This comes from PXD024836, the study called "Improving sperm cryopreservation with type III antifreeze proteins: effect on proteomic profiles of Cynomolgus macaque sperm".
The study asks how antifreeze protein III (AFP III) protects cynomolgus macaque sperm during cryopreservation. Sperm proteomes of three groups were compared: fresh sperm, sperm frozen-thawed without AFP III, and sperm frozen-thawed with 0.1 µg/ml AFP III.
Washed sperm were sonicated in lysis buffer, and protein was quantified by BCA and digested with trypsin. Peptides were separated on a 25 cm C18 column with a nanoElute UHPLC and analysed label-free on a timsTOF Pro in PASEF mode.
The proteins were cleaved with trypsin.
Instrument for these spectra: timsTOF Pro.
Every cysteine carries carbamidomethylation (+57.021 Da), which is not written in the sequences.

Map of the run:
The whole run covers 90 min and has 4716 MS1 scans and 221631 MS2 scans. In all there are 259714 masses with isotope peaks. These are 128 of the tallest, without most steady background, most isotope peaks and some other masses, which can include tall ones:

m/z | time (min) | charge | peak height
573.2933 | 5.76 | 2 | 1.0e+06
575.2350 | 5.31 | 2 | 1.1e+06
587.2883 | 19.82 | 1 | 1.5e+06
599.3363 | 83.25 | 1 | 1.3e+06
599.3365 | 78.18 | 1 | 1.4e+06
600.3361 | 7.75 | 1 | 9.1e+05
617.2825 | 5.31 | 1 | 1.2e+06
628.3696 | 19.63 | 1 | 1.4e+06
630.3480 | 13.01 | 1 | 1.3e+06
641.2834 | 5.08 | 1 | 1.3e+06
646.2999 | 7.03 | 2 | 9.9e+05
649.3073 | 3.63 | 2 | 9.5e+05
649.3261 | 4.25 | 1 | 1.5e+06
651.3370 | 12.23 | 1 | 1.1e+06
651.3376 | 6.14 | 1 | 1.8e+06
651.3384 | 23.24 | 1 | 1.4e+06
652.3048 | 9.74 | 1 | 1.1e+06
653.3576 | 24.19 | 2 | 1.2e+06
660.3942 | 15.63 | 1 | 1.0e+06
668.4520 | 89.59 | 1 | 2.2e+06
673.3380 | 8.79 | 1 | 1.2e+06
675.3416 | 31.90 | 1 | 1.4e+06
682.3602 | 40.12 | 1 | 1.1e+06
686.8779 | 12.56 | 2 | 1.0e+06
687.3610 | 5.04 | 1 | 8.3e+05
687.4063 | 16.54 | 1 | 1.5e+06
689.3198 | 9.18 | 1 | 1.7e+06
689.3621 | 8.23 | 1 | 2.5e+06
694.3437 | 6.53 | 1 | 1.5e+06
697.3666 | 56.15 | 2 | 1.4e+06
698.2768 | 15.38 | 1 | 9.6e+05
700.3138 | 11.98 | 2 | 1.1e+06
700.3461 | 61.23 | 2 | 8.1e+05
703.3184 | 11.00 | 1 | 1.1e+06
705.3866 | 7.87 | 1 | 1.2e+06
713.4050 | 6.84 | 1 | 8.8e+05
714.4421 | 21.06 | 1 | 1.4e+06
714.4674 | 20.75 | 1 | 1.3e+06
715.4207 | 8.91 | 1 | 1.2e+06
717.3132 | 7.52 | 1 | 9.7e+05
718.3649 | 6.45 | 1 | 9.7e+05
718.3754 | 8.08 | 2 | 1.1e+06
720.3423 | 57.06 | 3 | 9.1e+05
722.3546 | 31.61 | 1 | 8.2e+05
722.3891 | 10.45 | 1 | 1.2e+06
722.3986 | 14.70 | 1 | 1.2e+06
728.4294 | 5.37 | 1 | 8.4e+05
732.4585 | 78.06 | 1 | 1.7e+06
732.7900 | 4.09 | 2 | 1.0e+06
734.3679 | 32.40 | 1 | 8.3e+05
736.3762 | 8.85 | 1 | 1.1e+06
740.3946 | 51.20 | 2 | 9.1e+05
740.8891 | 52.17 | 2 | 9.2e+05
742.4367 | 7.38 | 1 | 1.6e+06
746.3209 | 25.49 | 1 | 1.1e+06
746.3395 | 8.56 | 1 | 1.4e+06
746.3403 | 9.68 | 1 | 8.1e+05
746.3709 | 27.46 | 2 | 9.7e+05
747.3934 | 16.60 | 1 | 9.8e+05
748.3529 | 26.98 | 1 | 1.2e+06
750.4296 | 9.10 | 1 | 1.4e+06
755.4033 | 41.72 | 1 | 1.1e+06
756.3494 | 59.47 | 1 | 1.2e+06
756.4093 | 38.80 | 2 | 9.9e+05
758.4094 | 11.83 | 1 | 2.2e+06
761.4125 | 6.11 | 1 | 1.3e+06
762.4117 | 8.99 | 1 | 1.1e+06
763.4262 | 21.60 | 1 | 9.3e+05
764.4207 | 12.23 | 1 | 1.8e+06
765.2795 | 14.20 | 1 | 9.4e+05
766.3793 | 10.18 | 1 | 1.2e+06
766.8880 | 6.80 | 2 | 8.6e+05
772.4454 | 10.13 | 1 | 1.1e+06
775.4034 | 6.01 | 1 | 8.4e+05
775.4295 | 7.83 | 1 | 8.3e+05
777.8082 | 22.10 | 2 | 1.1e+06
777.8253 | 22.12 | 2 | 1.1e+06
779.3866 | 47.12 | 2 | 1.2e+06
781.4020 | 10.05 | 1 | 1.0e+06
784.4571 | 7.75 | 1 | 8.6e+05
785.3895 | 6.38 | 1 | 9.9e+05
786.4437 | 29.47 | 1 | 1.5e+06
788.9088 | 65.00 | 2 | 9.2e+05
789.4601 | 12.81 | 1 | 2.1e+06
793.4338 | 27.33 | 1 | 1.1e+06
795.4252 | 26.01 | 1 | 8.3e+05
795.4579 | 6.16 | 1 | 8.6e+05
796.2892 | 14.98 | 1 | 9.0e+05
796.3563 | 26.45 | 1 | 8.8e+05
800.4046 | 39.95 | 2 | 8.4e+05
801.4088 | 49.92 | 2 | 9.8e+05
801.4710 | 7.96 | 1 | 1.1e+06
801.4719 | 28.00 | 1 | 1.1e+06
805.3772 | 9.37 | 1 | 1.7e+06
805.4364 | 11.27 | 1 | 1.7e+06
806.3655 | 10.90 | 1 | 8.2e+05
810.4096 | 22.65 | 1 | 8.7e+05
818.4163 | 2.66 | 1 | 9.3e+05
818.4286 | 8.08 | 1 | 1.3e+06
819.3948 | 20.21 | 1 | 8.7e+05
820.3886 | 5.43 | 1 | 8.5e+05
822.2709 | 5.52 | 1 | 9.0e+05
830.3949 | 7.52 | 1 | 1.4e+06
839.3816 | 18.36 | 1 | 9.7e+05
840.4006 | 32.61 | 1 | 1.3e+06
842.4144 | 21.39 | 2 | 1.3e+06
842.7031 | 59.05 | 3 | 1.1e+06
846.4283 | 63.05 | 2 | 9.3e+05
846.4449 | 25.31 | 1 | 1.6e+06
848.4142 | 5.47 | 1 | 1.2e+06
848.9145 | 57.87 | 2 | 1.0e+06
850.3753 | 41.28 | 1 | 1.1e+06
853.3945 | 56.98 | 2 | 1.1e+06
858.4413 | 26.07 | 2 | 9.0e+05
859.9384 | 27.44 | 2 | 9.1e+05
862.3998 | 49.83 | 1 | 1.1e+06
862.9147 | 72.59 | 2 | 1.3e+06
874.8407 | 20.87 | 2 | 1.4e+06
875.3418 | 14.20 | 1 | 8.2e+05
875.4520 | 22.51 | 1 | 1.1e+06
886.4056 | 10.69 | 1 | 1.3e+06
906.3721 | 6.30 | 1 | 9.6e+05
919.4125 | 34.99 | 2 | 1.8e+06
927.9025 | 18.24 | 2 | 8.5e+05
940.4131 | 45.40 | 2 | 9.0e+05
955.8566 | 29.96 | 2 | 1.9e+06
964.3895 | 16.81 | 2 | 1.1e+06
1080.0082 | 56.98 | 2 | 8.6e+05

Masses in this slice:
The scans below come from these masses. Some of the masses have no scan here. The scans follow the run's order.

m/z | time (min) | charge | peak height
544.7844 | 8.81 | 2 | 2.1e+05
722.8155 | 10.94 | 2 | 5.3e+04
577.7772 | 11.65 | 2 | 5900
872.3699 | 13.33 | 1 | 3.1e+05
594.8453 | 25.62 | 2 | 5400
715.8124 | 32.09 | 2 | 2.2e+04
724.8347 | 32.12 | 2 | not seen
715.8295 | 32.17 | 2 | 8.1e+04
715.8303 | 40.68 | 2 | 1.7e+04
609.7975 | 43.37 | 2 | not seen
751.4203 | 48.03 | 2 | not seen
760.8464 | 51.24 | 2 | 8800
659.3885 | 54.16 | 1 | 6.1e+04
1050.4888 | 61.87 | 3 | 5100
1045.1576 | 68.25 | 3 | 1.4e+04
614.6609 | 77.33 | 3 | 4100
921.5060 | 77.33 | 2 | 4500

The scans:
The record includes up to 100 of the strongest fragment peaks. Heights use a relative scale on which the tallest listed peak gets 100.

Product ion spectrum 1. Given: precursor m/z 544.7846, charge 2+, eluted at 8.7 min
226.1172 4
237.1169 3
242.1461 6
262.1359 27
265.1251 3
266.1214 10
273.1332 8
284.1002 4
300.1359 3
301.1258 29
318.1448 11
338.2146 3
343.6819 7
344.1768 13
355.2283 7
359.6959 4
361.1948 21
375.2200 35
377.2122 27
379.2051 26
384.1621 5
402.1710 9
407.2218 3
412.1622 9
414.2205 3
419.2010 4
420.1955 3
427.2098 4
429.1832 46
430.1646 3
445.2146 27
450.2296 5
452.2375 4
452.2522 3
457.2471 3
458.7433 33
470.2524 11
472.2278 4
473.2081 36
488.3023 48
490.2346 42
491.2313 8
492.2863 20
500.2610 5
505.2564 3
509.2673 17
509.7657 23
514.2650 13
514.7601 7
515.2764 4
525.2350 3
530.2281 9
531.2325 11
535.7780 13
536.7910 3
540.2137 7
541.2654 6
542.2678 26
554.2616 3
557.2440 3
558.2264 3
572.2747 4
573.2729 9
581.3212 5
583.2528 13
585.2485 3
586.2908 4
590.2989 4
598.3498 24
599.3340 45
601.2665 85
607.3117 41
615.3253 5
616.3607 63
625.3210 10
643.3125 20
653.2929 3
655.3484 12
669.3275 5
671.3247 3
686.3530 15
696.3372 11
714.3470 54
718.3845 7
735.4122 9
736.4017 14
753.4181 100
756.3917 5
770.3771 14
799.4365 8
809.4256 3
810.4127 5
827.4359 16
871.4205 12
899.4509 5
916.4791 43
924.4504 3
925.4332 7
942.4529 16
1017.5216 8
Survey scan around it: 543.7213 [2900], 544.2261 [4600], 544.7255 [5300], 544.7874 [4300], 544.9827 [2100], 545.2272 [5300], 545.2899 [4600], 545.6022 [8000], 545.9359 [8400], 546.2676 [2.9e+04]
Assigned peaks: 262.1359: y2, 375.2200: y3, 414.2205: b7++, 472.2278: b4-H2O, 473.2081: b4-NH3, 488.3023: y4, 490.2346: b4, 535.7780: precursor-H2O++, 573.2729: a5, 581.3212: y5-H2O, 583.2528: b5-H2O, 599.3340: y5, 601.2665: b5, 686.3530: a6, 696.3372: b6-H2O, 714.3470: b6, 799.4365: a7, 809.4256: b7-H2O, 810.4127: b7-NH3, 827.4359: b7, 924.4504: b8-H2O, 925.4332: b8-NH3, 942.4529: b8
ID: SM[Oxidation]VRE[Dehydrated]LIDK (0.65); else S[Dehydrated]M[Oxidation]VRELIDK (0.15); else SM[Oxidation]RVE[Dehydrated]LIDK (0.05)

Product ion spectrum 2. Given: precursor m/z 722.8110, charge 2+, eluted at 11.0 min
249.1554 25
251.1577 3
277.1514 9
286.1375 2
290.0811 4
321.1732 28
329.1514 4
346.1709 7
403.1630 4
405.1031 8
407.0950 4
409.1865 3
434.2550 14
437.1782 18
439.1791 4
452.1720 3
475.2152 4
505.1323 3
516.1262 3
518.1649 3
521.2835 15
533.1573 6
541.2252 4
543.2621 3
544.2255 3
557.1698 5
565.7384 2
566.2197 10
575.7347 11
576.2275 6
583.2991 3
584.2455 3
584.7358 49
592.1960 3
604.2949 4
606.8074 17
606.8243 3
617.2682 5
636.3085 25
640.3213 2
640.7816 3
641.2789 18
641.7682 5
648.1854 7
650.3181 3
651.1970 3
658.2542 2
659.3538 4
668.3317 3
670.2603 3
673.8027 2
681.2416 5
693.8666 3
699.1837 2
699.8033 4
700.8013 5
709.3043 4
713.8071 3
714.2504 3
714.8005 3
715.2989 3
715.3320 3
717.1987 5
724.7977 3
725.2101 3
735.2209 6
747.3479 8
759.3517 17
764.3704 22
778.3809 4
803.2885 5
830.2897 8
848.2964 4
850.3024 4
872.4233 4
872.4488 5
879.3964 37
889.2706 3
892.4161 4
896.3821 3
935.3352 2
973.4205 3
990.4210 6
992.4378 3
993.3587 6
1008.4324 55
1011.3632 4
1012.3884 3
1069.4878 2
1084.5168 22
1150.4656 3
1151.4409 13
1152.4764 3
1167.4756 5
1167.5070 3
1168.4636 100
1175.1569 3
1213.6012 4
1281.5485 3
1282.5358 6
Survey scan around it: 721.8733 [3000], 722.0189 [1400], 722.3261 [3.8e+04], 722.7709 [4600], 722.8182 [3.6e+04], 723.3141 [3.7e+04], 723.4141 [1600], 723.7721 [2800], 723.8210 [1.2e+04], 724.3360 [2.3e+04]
Assigned peaks: 249.1554: a2, 277.1514: b2, 321.1732: y3, 405.1031: int(CEN[Deamidated]), 409.1865: a3, 434.2550: y4, 437.1782: b3, 521.2835: y5, 533.1573: int(CEN[Deamidated]Q), 566.2197: b4, 575.7347: y10-H2O++, 576.2275: y10-NH3++, 584.7358: y10++, 636.3085: y6, 641.2789: y11++, 681.2416: b5, 713.8071: precursor-H2O++, 747.3479: y7-NH3, 764.3704: y7, 879.3964: y8, 990.4210: y9-H2O, 993.3587: b8-H2O, 1008.4324: y9, 1011.3632: b8, 1150.4656: y10-H2O, 1151.4409: y10-NH3, 1168.4636: y10, 1281.5485: y11
ID: YICEN[Deamidated]QDSISSK (0.99)

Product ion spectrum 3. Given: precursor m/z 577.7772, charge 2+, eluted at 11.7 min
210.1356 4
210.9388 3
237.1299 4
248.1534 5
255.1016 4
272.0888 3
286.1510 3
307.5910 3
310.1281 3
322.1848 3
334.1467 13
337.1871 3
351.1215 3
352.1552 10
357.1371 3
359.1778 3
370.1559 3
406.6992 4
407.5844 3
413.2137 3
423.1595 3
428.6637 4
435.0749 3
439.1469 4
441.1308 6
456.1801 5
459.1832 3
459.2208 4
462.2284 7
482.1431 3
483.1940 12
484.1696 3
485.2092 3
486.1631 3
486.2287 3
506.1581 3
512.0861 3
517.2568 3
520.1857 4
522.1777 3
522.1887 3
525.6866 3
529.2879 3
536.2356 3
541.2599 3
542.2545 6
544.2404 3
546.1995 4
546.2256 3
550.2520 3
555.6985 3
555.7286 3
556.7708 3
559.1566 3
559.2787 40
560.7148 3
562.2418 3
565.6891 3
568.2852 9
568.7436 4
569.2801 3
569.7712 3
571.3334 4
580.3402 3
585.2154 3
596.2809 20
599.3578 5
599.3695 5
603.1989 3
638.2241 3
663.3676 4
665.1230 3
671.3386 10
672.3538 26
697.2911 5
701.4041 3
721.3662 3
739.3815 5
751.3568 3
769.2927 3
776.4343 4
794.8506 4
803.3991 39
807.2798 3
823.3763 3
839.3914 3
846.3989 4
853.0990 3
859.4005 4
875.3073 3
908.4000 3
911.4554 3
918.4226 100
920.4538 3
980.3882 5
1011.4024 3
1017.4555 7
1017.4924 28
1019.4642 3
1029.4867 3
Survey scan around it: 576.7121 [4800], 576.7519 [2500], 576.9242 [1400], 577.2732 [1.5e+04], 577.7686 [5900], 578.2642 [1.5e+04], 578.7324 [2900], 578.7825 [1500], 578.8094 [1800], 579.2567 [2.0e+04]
Assigned peaks: 237.1299: b2, 334.1467: b3-H2O, 352.1552: b3, 413.2137: int(MLPA), 459.2208: int(VDML), 462.2284: y4, 483.1940: b4, 541.2599: y5-H2O, 542.2545: y5-NH3, 559.2787: y5, 568.2852: a5, 596.2809: b5, 672.3538: y6, 803.3991: y7, 918.4226: y8, 1017.4924: y9
ID: HVDMLPATDR (0.99)

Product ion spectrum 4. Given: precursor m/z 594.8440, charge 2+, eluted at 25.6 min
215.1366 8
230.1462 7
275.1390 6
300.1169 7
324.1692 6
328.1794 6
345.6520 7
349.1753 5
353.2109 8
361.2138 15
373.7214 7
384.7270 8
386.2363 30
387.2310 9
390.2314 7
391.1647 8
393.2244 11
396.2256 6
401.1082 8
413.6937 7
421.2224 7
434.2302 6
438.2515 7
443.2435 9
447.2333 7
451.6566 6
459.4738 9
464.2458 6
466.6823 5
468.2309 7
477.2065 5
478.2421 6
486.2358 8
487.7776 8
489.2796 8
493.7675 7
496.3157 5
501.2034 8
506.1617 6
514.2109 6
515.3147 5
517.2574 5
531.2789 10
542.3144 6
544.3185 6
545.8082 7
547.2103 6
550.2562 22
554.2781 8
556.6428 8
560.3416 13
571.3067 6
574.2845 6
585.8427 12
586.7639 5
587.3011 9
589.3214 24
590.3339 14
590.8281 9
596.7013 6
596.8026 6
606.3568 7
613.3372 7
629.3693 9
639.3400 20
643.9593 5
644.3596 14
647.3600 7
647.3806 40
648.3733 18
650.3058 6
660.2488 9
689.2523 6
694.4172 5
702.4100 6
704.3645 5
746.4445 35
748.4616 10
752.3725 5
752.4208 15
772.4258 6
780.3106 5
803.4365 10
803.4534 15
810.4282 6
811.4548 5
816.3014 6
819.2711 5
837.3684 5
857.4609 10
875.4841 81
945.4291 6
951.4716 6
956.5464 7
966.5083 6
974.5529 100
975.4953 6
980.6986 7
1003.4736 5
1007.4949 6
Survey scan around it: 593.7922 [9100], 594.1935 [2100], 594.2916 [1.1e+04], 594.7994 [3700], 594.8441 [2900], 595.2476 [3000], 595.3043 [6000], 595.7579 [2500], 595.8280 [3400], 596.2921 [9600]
Assigned peaks: 215.1366: b2, 373.7214: y7++, 386.2363: y4-H2O, 393.2244: b7++, 438.2515: y8++, 443.2435: b4, 487.7776: y9++, 542.3144: b5, 544.3185: y10++, 560.3416: y5, 585.8427: precursor-H2O++, 629.3693: y6-H2O, 647.3806: y6, 746.4445: y7, 857.4609: y8-H2O, 875.4841: y8, 956.5464: y9-H2O, 974.5529: y9
ID: TLVEVSRSLGK (0.99)

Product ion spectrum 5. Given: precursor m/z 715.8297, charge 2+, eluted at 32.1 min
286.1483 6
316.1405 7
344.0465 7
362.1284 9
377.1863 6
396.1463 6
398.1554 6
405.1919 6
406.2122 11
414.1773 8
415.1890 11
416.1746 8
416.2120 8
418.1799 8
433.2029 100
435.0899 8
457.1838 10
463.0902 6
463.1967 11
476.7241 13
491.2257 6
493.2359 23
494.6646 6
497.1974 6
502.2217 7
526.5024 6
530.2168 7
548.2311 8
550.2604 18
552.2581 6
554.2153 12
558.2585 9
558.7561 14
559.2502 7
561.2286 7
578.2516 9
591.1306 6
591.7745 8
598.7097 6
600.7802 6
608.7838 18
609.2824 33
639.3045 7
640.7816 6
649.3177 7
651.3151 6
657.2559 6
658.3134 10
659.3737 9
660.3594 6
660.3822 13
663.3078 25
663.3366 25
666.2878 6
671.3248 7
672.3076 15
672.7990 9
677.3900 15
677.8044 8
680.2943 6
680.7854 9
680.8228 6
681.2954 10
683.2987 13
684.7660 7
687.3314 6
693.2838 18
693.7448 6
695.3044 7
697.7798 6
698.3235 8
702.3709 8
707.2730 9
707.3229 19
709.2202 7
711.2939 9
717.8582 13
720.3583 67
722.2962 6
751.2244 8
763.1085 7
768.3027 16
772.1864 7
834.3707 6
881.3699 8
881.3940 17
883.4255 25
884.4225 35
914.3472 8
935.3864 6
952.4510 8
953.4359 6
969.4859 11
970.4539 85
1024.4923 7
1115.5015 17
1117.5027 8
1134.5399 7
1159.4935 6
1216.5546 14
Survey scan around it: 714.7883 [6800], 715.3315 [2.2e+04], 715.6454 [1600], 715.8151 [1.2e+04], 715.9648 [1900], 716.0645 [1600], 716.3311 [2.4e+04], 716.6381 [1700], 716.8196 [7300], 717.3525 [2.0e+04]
Assigned peaks: 406.2122: y3, 433.2029: y8-H2O++, 476.7241: y9-H2O++, 493.2359: y4, 497.1974: int(T[Dehydrated]YSY), 530.2168: b5-H2O, 548.2311: b5, 550.2604: y5, 558.2585: y10-H2O++, 558.7561: y10-NH3++, 608.7838: y11++, 649.3177: y12-H2O++, 658.3134: y12++, 663.3366: y6, 683.2987: a6, 693.2838: b6-H2O, 707.3229: precursor-NH3++, 711.2939: b6, 720.3583: y7, 768.3027: b7, 881.3940: b8, 883.4255: y8, 952.4510: y9-H2O, 953.4359: y9-NH3, 970.4539: y9, 1115.5015: y10-H2O, 1216.5546: y11
ID: DVT[Dehydrated]YSYGLGSCVK (0.35); else DVTYS[Dehydrated]YGLGSCVK (0.20); else something else (0.45)

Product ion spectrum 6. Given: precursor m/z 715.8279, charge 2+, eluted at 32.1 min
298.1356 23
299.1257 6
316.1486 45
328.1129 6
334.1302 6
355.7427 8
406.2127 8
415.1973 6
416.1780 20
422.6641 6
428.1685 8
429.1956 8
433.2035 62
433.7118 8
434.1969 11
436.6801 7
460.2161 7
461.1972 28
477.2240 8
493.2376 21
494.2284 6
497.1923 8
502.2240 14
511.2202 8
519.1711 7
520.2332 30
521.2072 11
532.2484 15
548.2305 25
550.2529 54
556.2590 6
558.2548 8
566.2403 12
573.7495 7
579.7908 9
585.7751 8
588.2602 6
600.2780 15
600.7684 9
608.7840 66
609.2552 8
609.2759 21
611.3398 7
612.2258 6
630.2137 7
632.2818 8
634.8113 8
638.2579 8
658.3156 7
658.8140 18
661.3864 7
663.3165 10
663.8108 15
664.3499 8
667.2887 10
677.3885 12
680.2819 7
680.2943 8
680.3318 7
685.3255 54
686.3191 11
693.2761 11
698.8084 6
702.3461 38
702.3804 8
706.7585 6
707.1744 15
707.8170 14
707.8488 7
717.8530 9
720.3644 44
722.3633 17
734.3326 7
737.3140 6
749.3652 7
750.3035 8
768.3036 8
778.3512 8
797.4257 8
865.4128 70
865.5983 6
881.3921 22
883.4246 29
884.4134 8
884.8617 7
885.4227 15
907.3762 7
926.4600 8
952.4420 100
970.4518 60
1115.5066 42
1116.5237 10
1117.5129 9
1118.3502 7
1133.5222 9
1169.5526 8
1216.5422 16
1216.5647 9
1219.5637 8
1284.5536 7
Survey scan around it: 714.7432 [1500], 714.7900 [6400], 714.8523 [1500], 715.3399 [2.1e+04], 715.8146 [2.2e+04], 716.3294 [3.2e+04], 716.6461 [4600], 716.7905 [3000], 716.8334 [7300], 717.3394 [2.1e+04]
Assigned peaks: 298.1356: b3-H2O, 316.1486: b3, 406.2127: y3, 433.2035: y8-H2O++, 433.7118: y8-NH3++, 461.1972: b4-H2O, 493.2376: y4, 520.2332: a5, 532.2484: y5-H2O, 548.2305: b5, 550.2529: y5, 558.2548: y10++, 600.2780: y11-NH3++, 608.7840: y11++, 658.3156: y12++, 693.2761: b6-H2O, 702.3461: y7-H2O, 720.3644: y7, 750.3035: b7-H2O, 768.3036: b7, 865.4128: y8-H2O, 881.3921: b8, 883.4246: y8, 952.4420: y9, 1115.5066: y10, 1216.5647: y11, 1284.5536: b12
ID: DVTYS[Dehydrated]YGLGSCVK (0.55); else something else (0.45)

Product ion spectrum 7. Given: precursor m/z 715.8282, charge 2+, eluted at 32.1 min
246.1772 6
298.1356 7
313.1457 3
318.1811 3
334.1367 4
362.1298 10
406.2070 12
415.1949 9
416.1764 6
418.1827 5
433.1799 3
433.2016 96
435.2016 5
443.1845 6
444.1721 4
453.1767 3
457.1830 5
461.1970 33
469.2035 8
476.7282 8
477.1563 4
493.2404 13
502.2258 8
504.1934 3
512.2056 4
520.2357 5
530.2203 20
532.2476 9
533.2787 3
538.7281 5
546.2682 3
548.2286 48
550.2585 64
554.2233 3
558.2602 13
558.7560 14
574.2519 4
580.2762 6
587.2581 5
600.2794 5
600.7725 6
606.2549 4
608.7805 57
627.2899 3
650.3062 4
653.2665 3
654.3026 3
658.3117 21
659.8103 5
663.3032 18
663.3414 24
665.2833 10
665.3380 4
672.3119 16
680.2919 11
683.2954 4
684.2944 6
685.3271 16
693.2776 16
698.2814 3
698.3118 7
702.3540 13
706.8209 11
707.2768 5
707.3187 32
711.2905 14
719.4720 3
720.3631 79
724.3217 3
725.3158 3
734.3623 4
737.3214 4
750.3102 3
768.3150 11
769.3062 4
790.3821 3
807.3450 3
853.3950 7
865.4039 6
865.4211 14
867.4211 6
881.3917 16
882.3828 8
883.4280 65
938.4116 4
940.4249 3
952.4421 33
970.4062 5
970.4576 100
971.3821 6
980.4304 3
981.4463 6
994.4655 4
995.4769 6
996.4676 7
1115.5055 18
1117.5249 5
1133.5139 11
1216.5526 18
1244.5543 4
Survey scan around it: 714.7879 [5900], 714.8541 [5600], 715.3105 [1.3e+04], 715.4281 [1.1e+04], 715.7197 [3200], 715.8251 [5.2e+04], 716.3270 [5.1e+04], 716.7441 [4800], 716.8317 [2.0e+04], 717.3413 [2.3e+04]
Assigned peaks: 246.1772: y2, 298.1356: b3, 334.1367: int(T[Dehydrated]YS), 406.2070: y3, 433.2016: a4, 443.1845: b4-H2O, 461.1970: b4, 476.7282: y9-H2O++, 493.2404: y4, 520.2357: a5, 530.2203: b5-H2O, 532.2476: y5-H2O, 548.2286: b5, 550.2585: y5, 558.2602: y10-H2O++, 558.7560: y10-NH3++, 608.7805: y11++, 658.3117: y12++, 663.3414: y6, 683.2954: a6, 693.2776: b6-H2O, 702.3540: y7-H2O, 706.8209: precursor-H2O++, 707.3187: precursor-NH3++, 711.2905: b6, 720.3631: y7, 768.3150: b7, 853.3950: a8, 865.4211: y8-H2O, 881.3917: b8, 883.4280: y8, 938.4116: b9, 952.4421: y9-H2O, 970.4576: y9, 1115.5055: y10-H2O, 1133.5139: y10, 1216.5526: y11
ID: DVT[Dehydrated]YSYGLGSCVK (0.85); else something else (0.15)

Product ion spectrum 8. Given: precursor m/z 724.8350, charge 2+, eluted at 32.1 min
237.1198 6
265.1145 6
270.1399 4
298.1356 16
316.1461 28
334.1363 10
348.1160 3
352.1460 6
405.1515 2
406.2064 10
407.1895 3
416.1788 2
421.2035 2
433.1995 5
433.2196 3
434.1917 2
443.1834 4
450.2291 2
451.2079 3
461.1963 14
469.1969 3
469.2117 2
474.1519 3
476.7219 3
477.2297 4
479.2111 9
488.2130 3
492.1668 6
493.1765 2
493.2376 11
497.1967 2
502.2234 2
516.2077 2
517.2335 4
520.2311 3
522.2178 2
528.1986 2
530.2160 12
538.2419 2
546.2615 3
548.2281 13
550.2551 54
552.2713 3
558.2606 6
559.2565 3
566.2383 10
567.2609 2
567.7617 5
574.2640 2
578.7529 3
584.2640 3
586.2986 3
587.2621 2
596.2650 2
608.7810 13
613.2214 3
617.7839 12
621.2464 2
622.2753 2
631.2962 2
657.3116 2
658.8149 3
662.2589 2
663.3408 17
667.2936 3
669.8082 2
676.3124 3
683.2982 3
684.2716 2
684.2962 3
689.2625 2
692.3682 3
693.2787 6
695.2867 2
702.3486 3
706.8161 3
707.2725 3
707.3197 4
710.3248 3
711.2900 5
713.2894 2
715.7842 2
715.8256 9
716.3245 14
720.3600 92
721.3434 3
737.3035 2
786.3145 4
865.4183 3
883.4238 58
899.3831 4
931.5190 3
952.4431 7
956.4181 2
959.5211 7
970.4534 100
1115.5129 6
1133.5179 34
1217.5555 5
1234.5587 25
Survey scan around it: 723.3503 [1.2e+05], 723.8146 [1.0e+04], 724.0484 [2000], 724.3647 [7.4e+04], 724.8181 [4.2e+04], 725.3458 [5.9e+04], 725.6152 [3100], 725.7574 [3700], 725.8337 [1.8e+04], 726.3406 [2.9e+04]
Relative to scan 7, this peptide measures about 18.01 Da heavier. Recurring here: scan 7's y3, y4, y5, y6, y7, y8, y9 and y10. Moved by the same mass: scan 7's b3 to 316.1461, b4 to 479.2111, b5 to 566.2383, b7 to 786.3145, b9 to 956.4181.
Assigned peaks: 237.1198: int(TY-CO), 265.1145: int(TY), 298.1356: b3-H2O, 316.1461: b3, 334.1363: int(TYS-H2O), 352.1460: int(TYS), 406.2064: y3, 421.2035: int(SYGL), 461.1963: b4-H2O, 476.7219: y9-H2O++, 479.2111: b4, 493.2376: y4, 538.2419: a5, 548.2281: b5-H2O, 550.2551: y5, 558.2606: y10-H2O++, 566.2383: b5, 567.2609: y10++, 608.7810: y11-H2O++, 617.7839: y11++, 663.3408: y6, 702.3486: y7-H2O, 711.2900: b6-H2O, 715.8256: precursor-H2O++, 716.3245: precursor-H2O++ iso1, 720.3600: y7, 786.3145: b7, 865.4183: y8-H2O, 883.4238: y8, 952.4431: y9-H2O, 956.4181: b9, 970.4534: y9, 1115.5129: y10-H2O, 1133.5179: y10, 1234.5587: y11
ID: DVTYSYGLGSCVK (0.99)

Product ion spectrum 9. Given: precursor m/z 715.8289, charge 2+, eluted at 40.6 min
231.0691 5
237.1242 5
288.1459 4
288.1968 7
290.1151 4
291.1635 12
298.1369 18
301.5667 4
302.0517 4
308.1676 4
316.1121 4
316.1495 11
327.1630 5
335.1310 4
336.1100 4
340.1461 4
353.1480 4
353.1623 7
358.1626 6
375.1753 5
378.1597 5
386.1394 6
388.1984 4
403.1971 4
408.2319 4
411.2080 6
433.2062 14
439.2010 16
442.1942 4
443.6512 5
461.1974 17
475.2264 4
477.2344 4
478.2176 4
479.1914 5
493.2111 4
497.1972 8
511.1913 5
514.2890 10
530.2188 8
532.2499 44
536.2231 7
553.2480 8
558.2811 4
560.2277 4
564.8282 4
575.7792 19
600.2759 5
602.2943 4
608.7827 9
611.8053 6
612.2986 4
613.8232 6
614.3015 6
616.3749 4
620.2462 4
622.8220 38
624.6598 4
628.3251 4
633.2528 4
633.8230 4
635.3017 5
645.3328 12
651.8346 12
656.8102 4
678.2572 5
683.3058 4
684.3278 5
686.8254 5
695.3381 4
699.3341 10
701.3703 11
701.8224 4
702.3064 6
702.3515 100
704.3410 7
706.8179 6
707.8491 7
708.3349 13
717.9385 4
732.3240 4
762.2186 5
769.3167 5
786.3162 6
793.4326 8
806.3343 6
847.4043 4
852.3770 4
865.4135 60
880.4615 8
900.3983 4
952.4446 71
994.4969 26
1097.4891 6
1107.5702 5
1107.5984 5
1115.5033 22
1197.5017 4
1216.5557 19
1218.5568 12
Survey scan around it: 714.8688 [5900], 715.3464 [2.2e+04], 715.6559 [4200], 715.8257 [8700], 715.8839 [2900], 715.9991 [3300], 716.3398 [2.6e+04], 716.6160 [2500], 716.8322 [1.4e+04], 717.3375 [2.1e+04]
Against scan 8, the neutral mass is about 18.01 Da lighter. Shared peaks include scan 8's b3 and b7. Moved by the same mass: that scan's y4 to 475.2264, y5 to 532.2499, y6 to 645.3328, y7 to 702.3515, y8 to 865.4135.
Assigned peaks: 298.1369: b3-H2O, 316.1495: b3, 388.1984: y3-H2O, 433.2062: y8++, 461.1974: b4-H2O, 475.2264: y4, 532.2499: y5, 600.2759: y11-NH3++, 608.7827: y11++, 645.3328: y6, 702.3515: y7, 706.8179: precursor-H2O++, 786.3162: b7, 847.4043: y8-H2O, 865.4135: y8, 952.4446: y9, 1097.4891: y10-H2O, 1115.5033: y10, 1216.5557: y11
ID: DVTYSYGLGS[Dehydrated]CVK (0.80); else something else (0.20)

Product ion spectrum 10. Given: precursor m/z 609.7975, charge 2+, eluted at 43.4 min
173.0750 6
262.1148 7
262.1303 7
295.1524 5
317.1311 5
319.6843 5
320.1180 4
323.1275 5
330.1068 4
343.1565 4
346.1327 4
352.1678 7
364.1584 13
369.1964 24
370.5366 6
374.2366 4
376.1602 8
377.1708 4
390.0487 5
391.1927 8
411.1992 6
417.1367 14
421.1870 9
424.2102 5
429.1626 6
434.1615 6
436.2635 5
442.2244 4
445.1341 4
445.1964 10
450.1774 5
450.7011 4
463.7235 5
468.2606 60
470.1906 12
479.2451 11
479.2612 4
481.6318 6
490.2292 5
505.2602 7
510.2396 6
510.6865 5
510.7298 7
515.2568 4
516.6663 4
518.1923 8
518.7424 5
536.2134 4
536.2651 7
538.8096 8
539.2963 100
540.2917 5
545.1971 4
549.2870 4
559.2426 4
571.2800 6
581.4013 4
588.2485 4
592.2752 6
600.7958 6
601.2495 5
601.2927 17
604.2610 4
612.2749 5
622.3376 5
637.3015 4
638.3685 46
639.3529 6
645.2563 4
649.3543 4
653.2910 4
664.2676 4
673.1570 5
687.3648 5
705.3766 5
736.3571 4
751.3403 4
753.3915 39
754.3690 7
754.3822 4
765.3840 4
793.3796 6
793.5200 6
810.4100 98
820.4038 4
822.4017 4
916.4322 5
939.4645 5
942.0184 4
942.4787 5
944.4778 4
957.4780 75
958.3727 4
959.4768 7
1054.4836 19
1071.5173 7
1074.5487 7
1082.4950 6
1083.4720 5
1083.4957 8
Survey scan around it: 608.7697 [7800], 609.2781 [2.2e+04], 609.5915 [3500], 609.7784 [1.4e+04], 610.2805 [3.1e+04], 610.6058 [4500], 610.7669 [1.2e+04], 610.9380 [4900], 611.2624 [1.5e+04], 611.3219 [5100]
Assigned peaks: 262.1148: b2, 295.1524: y2-NH3, 319.6843: y6++, 320.1180: int(FGD), 343.1565: int(GDVA), 352.1678: y3-NH3, 369.1964: y3, 434.1615: int(NFGD), 468.2606: y4, 479.2451: y9++, 536.2651: y10++, 539.2963: y5, 600.7958: precursor-H2O++, 601.2927: precursor-NH3++, 638.3685: y6, 736.3571: y7-NH3, 751.3403: b7, 753.3915: y7, 793.3796: y8-NH3, 810.4100: y8, 939.4645: y9-H2O, 957.4780: y9, 1054.4836: y10-NH3, 1071.5173: y10
ID: FNFGDVAVGHR (0.99)

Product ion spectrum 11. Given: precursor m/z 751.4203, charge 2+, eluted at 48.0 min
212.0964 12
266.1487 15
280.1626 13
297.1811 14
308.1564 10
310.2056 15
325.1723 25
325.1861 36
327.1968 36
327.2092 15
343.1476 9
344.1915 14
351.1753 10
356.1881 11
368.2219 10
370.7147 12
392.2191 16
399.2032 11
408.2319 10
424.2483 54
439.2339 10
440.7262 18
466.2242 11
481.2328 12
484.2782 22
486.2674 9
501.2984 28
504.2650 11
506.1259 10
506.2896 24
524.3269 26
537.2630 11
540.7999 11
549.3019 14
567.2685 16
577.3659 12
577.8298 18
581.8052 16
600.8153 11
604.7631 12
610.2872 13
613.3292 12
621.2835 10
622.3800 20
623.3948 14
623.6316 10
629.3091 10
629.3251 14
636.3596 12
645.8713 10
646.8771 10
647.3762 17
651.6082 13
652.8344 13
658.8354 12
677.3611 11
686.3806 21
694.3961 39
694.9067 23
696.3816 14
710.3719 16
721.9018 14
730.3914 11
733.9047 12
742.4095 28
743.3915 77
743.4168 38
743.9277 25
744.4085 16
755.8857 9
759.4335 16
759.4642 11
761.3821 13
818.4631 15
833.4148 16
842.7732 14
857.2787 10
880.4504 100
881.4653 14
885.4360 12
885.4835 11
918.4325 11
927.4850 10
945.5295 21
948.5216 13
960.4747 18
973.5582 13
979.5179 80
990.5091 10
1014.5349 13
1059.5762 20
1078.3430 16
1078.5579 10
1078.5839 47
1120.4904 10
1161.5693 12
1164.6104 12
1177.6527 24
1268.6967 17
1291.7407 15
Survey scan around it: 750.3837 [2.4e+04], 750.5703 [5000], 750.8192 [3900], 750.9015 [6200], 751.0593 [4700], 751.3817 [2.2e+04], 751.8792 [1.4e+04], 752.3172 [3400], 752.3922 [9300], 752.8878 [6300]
Assigned peaks: 212.0964: b2, 308.1564: b3-NH3, 310.2056: int(PIV), 325.1861: b3, 351.1753: int(VHGG), 424.2483: b4, 440.7262: y10++, 484.2782: y5-NH3, 501.2984: y5, 506.2896: b5-NH3, 622.3800: b6, 645.8713: y14++, 686.3806: y8, 694.3961: y15++, 742.4095: precursor-H2O++, 743.3915: y9, 759.4335: b7, 880.4504: y10, 979.5179: y11, 1078.5839: y12, 1177.6527: y13, 1268.6967: b14
ID: NPIVVVHGGGAGPISK (0.99)

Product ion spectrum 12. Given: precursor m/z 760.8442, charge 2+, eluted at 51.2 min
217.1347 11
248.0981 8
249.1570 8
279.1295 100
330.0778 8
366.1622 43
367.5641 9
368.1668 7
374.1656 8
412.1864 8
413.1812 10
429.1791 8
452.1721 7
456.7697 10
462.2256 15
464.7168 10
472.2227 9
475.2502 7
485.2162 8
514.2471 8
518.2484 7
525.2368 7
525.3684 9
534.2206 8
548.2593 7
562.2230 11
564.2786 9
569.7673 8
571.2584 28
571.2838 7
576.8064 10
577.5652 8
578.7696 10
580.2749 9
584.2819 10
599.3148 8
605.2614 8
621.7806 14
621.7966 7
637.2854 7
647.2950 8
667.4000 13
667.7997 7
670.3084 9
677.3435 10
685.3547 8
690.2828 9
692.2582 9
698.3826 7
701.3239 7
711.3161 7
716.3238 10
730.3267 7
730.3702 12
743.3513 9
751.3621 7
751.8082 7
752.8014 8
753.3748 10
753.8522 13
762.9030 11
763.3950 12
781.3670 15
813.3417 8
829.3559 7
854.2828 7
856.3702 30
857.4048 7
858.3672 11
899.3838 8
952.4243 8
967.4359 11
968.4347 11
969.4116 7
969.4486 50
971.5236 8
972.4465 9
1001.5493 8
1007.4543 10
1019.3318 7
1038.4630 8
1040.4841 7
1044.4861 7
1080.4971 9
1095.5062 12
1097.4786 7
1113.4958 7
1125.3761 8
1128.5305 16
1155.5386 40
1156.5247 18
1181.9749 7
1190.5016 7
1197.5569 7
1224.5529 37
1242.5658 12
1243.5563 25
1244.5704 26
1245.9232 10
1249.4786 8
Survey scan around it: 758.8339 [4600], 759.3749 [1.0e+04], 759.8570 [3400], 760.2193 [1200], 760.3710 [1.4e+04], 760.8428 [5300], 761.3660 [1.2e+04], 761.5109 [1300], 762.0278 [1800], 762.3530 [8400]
Assigned peaks: 279.1295: y2, 366.1622: y3, 514.2471: b4, 534.2206: y4-H2O, 569.7673: b10-NH3++, 571.2584: b5, 621.7966: b11++, 670.3084: b12++, 856.3702: b8, 952.4243: b9-NH3, 969.4486: b9, 1007.4543: y9, 1155.5386: b10, 1224.5529: b11-H2O, 1242.5658: b11
ID: FQHTGPGMLWSPY (0.99)

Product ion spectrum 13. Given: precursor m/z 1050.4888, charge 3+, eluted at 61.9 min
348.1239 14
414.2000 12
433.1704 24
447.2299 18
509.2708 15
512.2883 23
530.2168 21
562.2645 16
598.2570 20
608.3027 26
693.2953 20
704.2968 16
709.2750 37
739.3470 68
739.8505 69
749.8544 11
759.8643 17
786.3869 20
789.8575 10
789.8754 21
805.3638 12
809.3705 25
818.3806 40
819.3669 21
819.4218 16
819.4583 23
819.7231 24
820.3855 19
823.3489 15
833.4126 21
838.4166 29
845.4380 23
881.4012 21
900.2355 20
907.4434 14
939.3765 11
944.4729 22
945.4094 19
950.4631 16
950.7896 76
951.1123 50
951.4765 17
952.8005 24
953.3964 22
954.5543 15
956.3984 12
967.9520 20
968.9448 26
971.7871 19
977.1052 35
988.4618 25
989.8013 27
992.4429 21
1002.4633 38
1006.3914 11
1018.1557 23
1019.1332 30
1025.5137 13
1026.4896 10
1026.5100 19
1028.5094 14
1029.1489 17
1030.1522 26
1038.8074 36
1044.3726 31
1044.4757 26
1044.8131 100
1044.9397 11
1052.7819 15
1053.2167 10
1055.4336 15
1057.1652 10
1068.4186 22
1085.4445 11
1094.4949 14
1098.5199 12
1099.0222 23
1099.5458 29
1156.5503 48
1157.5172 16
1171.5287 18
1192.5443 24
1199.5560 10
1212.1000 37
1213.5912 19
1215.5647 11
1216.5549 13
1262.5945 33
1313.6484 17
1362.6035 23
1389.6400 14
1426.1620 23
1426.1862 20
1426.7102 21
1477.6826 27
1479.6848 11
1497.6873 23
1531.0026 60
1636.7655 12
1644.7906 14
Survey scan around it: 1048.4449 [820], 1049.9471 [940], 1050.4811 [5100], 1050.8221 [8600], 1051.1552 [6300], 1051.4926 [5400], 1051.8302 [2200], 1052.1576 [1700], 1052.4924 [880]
Assigned peaks: 433.1704: int(PSTM[Oxidation]), 562.2645: int(DFLW), 709.2750: b7-H2O, 739.3470: y14++, 739.8505: y14++ iso1, 786.3869: y16-CH4SO++, 789.8754: y15++, 809.3705: y16-H2O++, 818.3806: y16++, 823.3489: b8-NH3, 944.4729: y9, 950.4631: y26+++, 967.9520: y18++, 1028.5094: y10-NH3, 1044.4757: precursor-H2O+++, 1044.8131: precursor-NH3+++, 1085.4445: b10-NH3, 1192.5443: y11, 1212.1000: y22++, 1215.5647: b11, 1262.5945: y23++, 1362.6035: y13-H2O, 1477.6826: y14, 1497.6873: b13-NH3
ID: EGNPNNTLDFLWLGTPSTM[Oxidation]TTSASSHLNK (0.90)

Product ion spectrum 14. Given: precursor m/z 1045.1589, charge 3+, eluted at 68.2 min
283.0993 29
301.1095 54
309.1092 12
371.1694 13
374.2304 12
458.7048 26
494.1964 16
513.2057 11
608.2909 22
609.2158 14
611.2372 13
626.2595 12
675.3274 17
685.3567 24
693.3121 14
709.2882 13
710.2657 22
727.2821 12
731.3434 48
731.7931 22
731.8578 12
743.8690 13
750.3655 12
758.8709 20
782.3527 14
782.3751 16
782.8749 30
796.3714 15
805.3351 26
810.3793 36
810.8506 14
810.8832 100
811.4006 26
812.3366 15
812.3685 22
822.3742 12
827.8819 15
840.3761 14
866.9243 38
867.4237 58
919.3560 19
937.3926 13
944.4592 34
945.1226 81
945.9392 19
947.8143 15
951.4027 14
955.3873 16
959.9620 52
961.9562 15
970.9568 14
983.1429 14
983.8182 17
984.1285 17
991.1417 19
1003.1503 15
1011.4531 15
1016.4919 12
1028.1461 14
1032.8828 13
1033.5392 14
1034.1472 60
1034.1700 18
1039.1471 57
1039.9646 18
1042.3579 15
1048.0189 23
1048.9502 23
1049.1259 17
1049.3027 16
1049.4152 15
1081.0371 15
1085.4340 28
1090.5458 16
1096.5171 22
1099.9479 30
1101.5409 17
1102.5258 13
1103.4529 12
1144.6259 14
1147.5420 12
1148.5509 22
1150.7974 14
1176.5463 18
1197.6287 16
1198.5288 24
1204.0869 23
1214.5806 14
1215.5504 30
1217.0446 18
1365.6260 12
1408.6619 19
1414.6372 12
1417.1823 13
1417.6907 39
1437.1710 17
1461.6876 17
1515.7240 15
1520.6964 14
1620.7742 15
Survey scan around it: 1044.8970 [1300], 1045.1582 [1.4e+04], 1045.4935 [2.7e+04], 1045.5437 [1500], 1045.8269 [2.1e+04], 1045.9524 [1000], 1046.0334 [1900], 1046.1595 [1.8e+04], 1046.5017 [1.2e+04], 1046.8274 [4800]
Compared with scan 13, this peptide measures about 15.99 Da lighter. Recurring here: that scan's b11 and y9. Shifted by that mass, divided by the ion's charge: that scan's y11 to 1176.5463, y14 to 1461.6876, y14++ to 731.3434, y16++ to 810.3793, y18++ to 959.9620.
Assigned peaks: 283.0993: b3-H2O, 301.1095: b3, 374.2304: y3, 494.1964: b5-H2O, 609.2158: b6-NH3, 685.3567: y6, 709.2882: b7-H2O, 710.2657: b7-NH3, 727.2821: b7, 731.3434: y14++, 810.3793: y16++, 822.3742: b8-H2O, 840.3761: b8, 866.9243: y17++, 867.4237: y17++ iso1, 937.3926: b9-H2O, 944.4592: y9, 945.1226: y26+++, 955.3873: b9, 959.9620: y18++, 983.1429: y27+++, 1016.4919: y19++, 1039.1471: precursor-H2O+++, 1081.0371: y20-H2O++, 1085.4340: b10-NH3, 1147.5420: y21++, 1176.5463: y11, 1198.5288: b11-NH3, 1204.0869: y22++, 1215.5504: b11, 1408.6619: y26-NH3++, 1417.1823: y26++, 1417.6907: y26++ iso1, 1437.1710: b27++, 1461.6876: y14
ID: EGNPNNTLDFLWLGTPSTMTTSASSHLNK (0.90)

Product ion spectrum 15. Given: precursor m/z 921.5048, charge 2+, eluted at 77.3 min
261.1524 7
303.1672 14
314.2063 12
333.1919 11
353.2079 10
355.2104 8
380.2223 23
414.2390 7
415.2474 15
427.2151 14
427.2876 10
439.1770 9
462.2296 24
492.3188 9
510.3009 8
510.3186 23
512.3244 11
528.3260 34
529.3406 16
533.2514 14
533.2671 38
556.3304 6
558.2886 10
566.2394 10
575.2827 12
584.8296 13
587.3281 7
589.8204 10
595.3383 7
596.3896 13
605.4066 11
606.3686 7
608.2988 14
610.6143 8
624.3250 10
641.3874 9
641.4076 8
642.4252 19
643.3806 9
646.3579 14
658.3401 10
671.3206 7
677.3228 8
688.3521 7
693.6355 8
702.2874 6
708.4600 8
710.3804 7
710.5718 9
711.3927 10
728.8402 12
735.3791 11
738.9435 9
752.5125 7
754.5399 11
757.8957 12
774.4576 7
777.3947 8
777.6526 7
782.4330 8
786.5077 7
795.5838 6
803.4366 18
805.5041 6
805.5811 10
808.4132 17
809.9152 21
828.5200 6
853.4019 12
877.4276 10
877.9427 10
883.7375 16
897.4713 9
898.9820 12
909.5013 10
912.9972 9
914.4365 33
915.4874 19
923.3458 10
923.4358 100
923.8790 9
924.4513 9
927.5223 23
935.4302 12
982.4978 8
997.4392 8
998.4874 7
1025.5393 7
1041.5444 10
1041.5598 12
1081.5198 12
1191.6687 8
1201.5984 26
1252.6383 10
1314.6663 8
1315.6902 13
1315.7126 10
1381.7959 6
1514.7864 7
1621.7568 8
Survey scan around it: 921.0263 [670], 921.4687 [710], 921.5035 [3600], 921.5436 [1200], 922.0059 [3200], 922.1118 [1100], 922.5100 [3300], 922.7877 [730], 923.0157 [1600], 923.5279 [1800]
Assigned peaks: 314.2063: int(SIL), 333.1919: y2, 415.2474: b4, 462.2296: y3, 510.3186: b5-H2O, 528.3260: b5, 533.2671: y4, 595.3383: int(PALLAE), 641.4076: b6, 646.3579: y5, 757.8957: y13++, 808.4132: y14++, 897.4713: b8-H2O, 909.5013: y8-H2O, 912.9972: precursor-NH3++, 915.4874: b8, 927.5223: y8, 1041.5598: y9, 1201.5984: y10, 1314.6663: y11, 1514.7864: y13
ID: IITSILCNPALLAEWK (0.99)

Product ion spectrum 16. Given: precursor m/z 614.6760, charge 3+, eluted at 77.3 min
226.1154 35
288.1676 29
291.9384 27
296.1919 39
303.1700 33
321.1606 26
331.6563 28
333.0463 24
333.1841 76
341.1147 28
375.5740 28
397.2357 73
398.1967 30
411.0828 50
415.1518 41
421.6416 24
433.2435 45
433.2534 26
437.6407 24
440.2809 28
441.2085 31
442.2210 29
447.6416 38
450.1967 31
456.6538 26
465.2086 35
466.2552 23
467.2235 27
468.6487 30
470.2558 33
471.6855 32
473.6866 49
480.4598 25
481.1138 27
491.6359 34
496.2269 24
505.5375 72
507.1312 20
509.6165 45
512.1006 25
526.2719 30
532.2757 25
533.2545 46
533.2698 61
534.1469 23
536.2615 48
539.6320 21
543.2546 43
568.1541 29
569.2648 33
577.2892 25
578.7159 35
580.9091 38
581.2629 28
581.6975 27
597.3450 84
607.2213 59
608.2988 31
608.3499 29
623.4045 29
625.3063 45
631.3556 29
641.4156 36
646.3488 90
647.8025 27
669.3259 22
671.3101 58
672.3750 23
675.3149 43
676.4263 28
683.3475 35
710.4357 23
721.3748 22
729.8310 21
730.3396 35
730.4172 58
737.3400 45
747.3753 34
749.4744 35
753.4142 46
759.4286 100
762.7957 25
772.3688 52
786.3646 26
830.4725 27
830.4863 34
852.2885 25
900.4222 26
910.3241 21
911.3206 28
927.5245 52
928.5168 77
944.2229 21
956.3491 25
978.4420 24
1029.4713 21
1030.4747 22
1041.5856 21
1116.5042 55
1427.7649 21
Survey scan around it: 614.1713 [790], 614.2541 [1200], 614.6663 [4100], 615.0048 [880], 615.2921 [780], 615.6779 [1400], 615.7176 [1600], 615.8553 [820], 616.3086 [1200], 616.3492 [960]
Same neutral mass as scan 15, at another charge and at about the same time. Shared peaks include scan 15's b6, y2, y4, y5 and y8.
Assigned peaks: 333.1841: y2, 397.2357: b4-H2O, 533.2698: y4, 623.4045: b6-H2O, 641.4156: b6, 646.3488: y5, 759.4286: y6, 830.4725: y7, 927.5245: y8, 1041.5856: y9, 1427.7649: y12
ID: IITSILCNPALLAEWK (0.90)

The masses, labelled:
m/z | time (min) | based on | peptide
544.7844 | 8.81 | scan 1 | SM[Oxidation]VRE[Dehydrated]LIDK (uncertain)
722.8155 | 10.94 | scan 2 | YICEN[Deamidated]QDSISSK
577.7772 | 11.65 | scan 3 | HVDMLPATDR
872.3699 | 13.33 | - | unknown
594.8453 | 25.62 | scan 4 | TLVEVSRSLGK
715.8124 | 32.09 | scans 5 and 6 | DVTYS[Dehydrated]YGLGSCVK (uncertain)
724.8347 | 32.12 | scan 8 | DVTYSYGLGSCVK
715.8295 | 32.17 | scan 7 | DVT[Dehydrated]YSYGLGSCVK
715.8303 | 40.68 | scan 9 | DVTYSYGLGS[Dehydrated]CVK (uncertain)
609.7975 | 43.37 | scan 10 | FNFGDVAVGHR
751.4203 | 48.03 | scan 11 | NPIVVVHGGGAGPISK
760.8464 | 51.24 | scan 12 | FQHTGPGMLWSPY
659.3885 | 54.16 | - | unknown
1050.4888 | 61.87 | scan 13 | EGNPNNTLDFLWLGTPSTM[Oxidation]TTSASSHLNK
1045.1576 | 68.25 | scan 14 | EGNPNNTLDFLWLGTPSTMTTSASSHLNK
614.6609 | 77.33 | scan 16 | IITSILCNPALLAEWK
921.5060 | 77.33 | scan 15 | IITSILCNPALLAEWK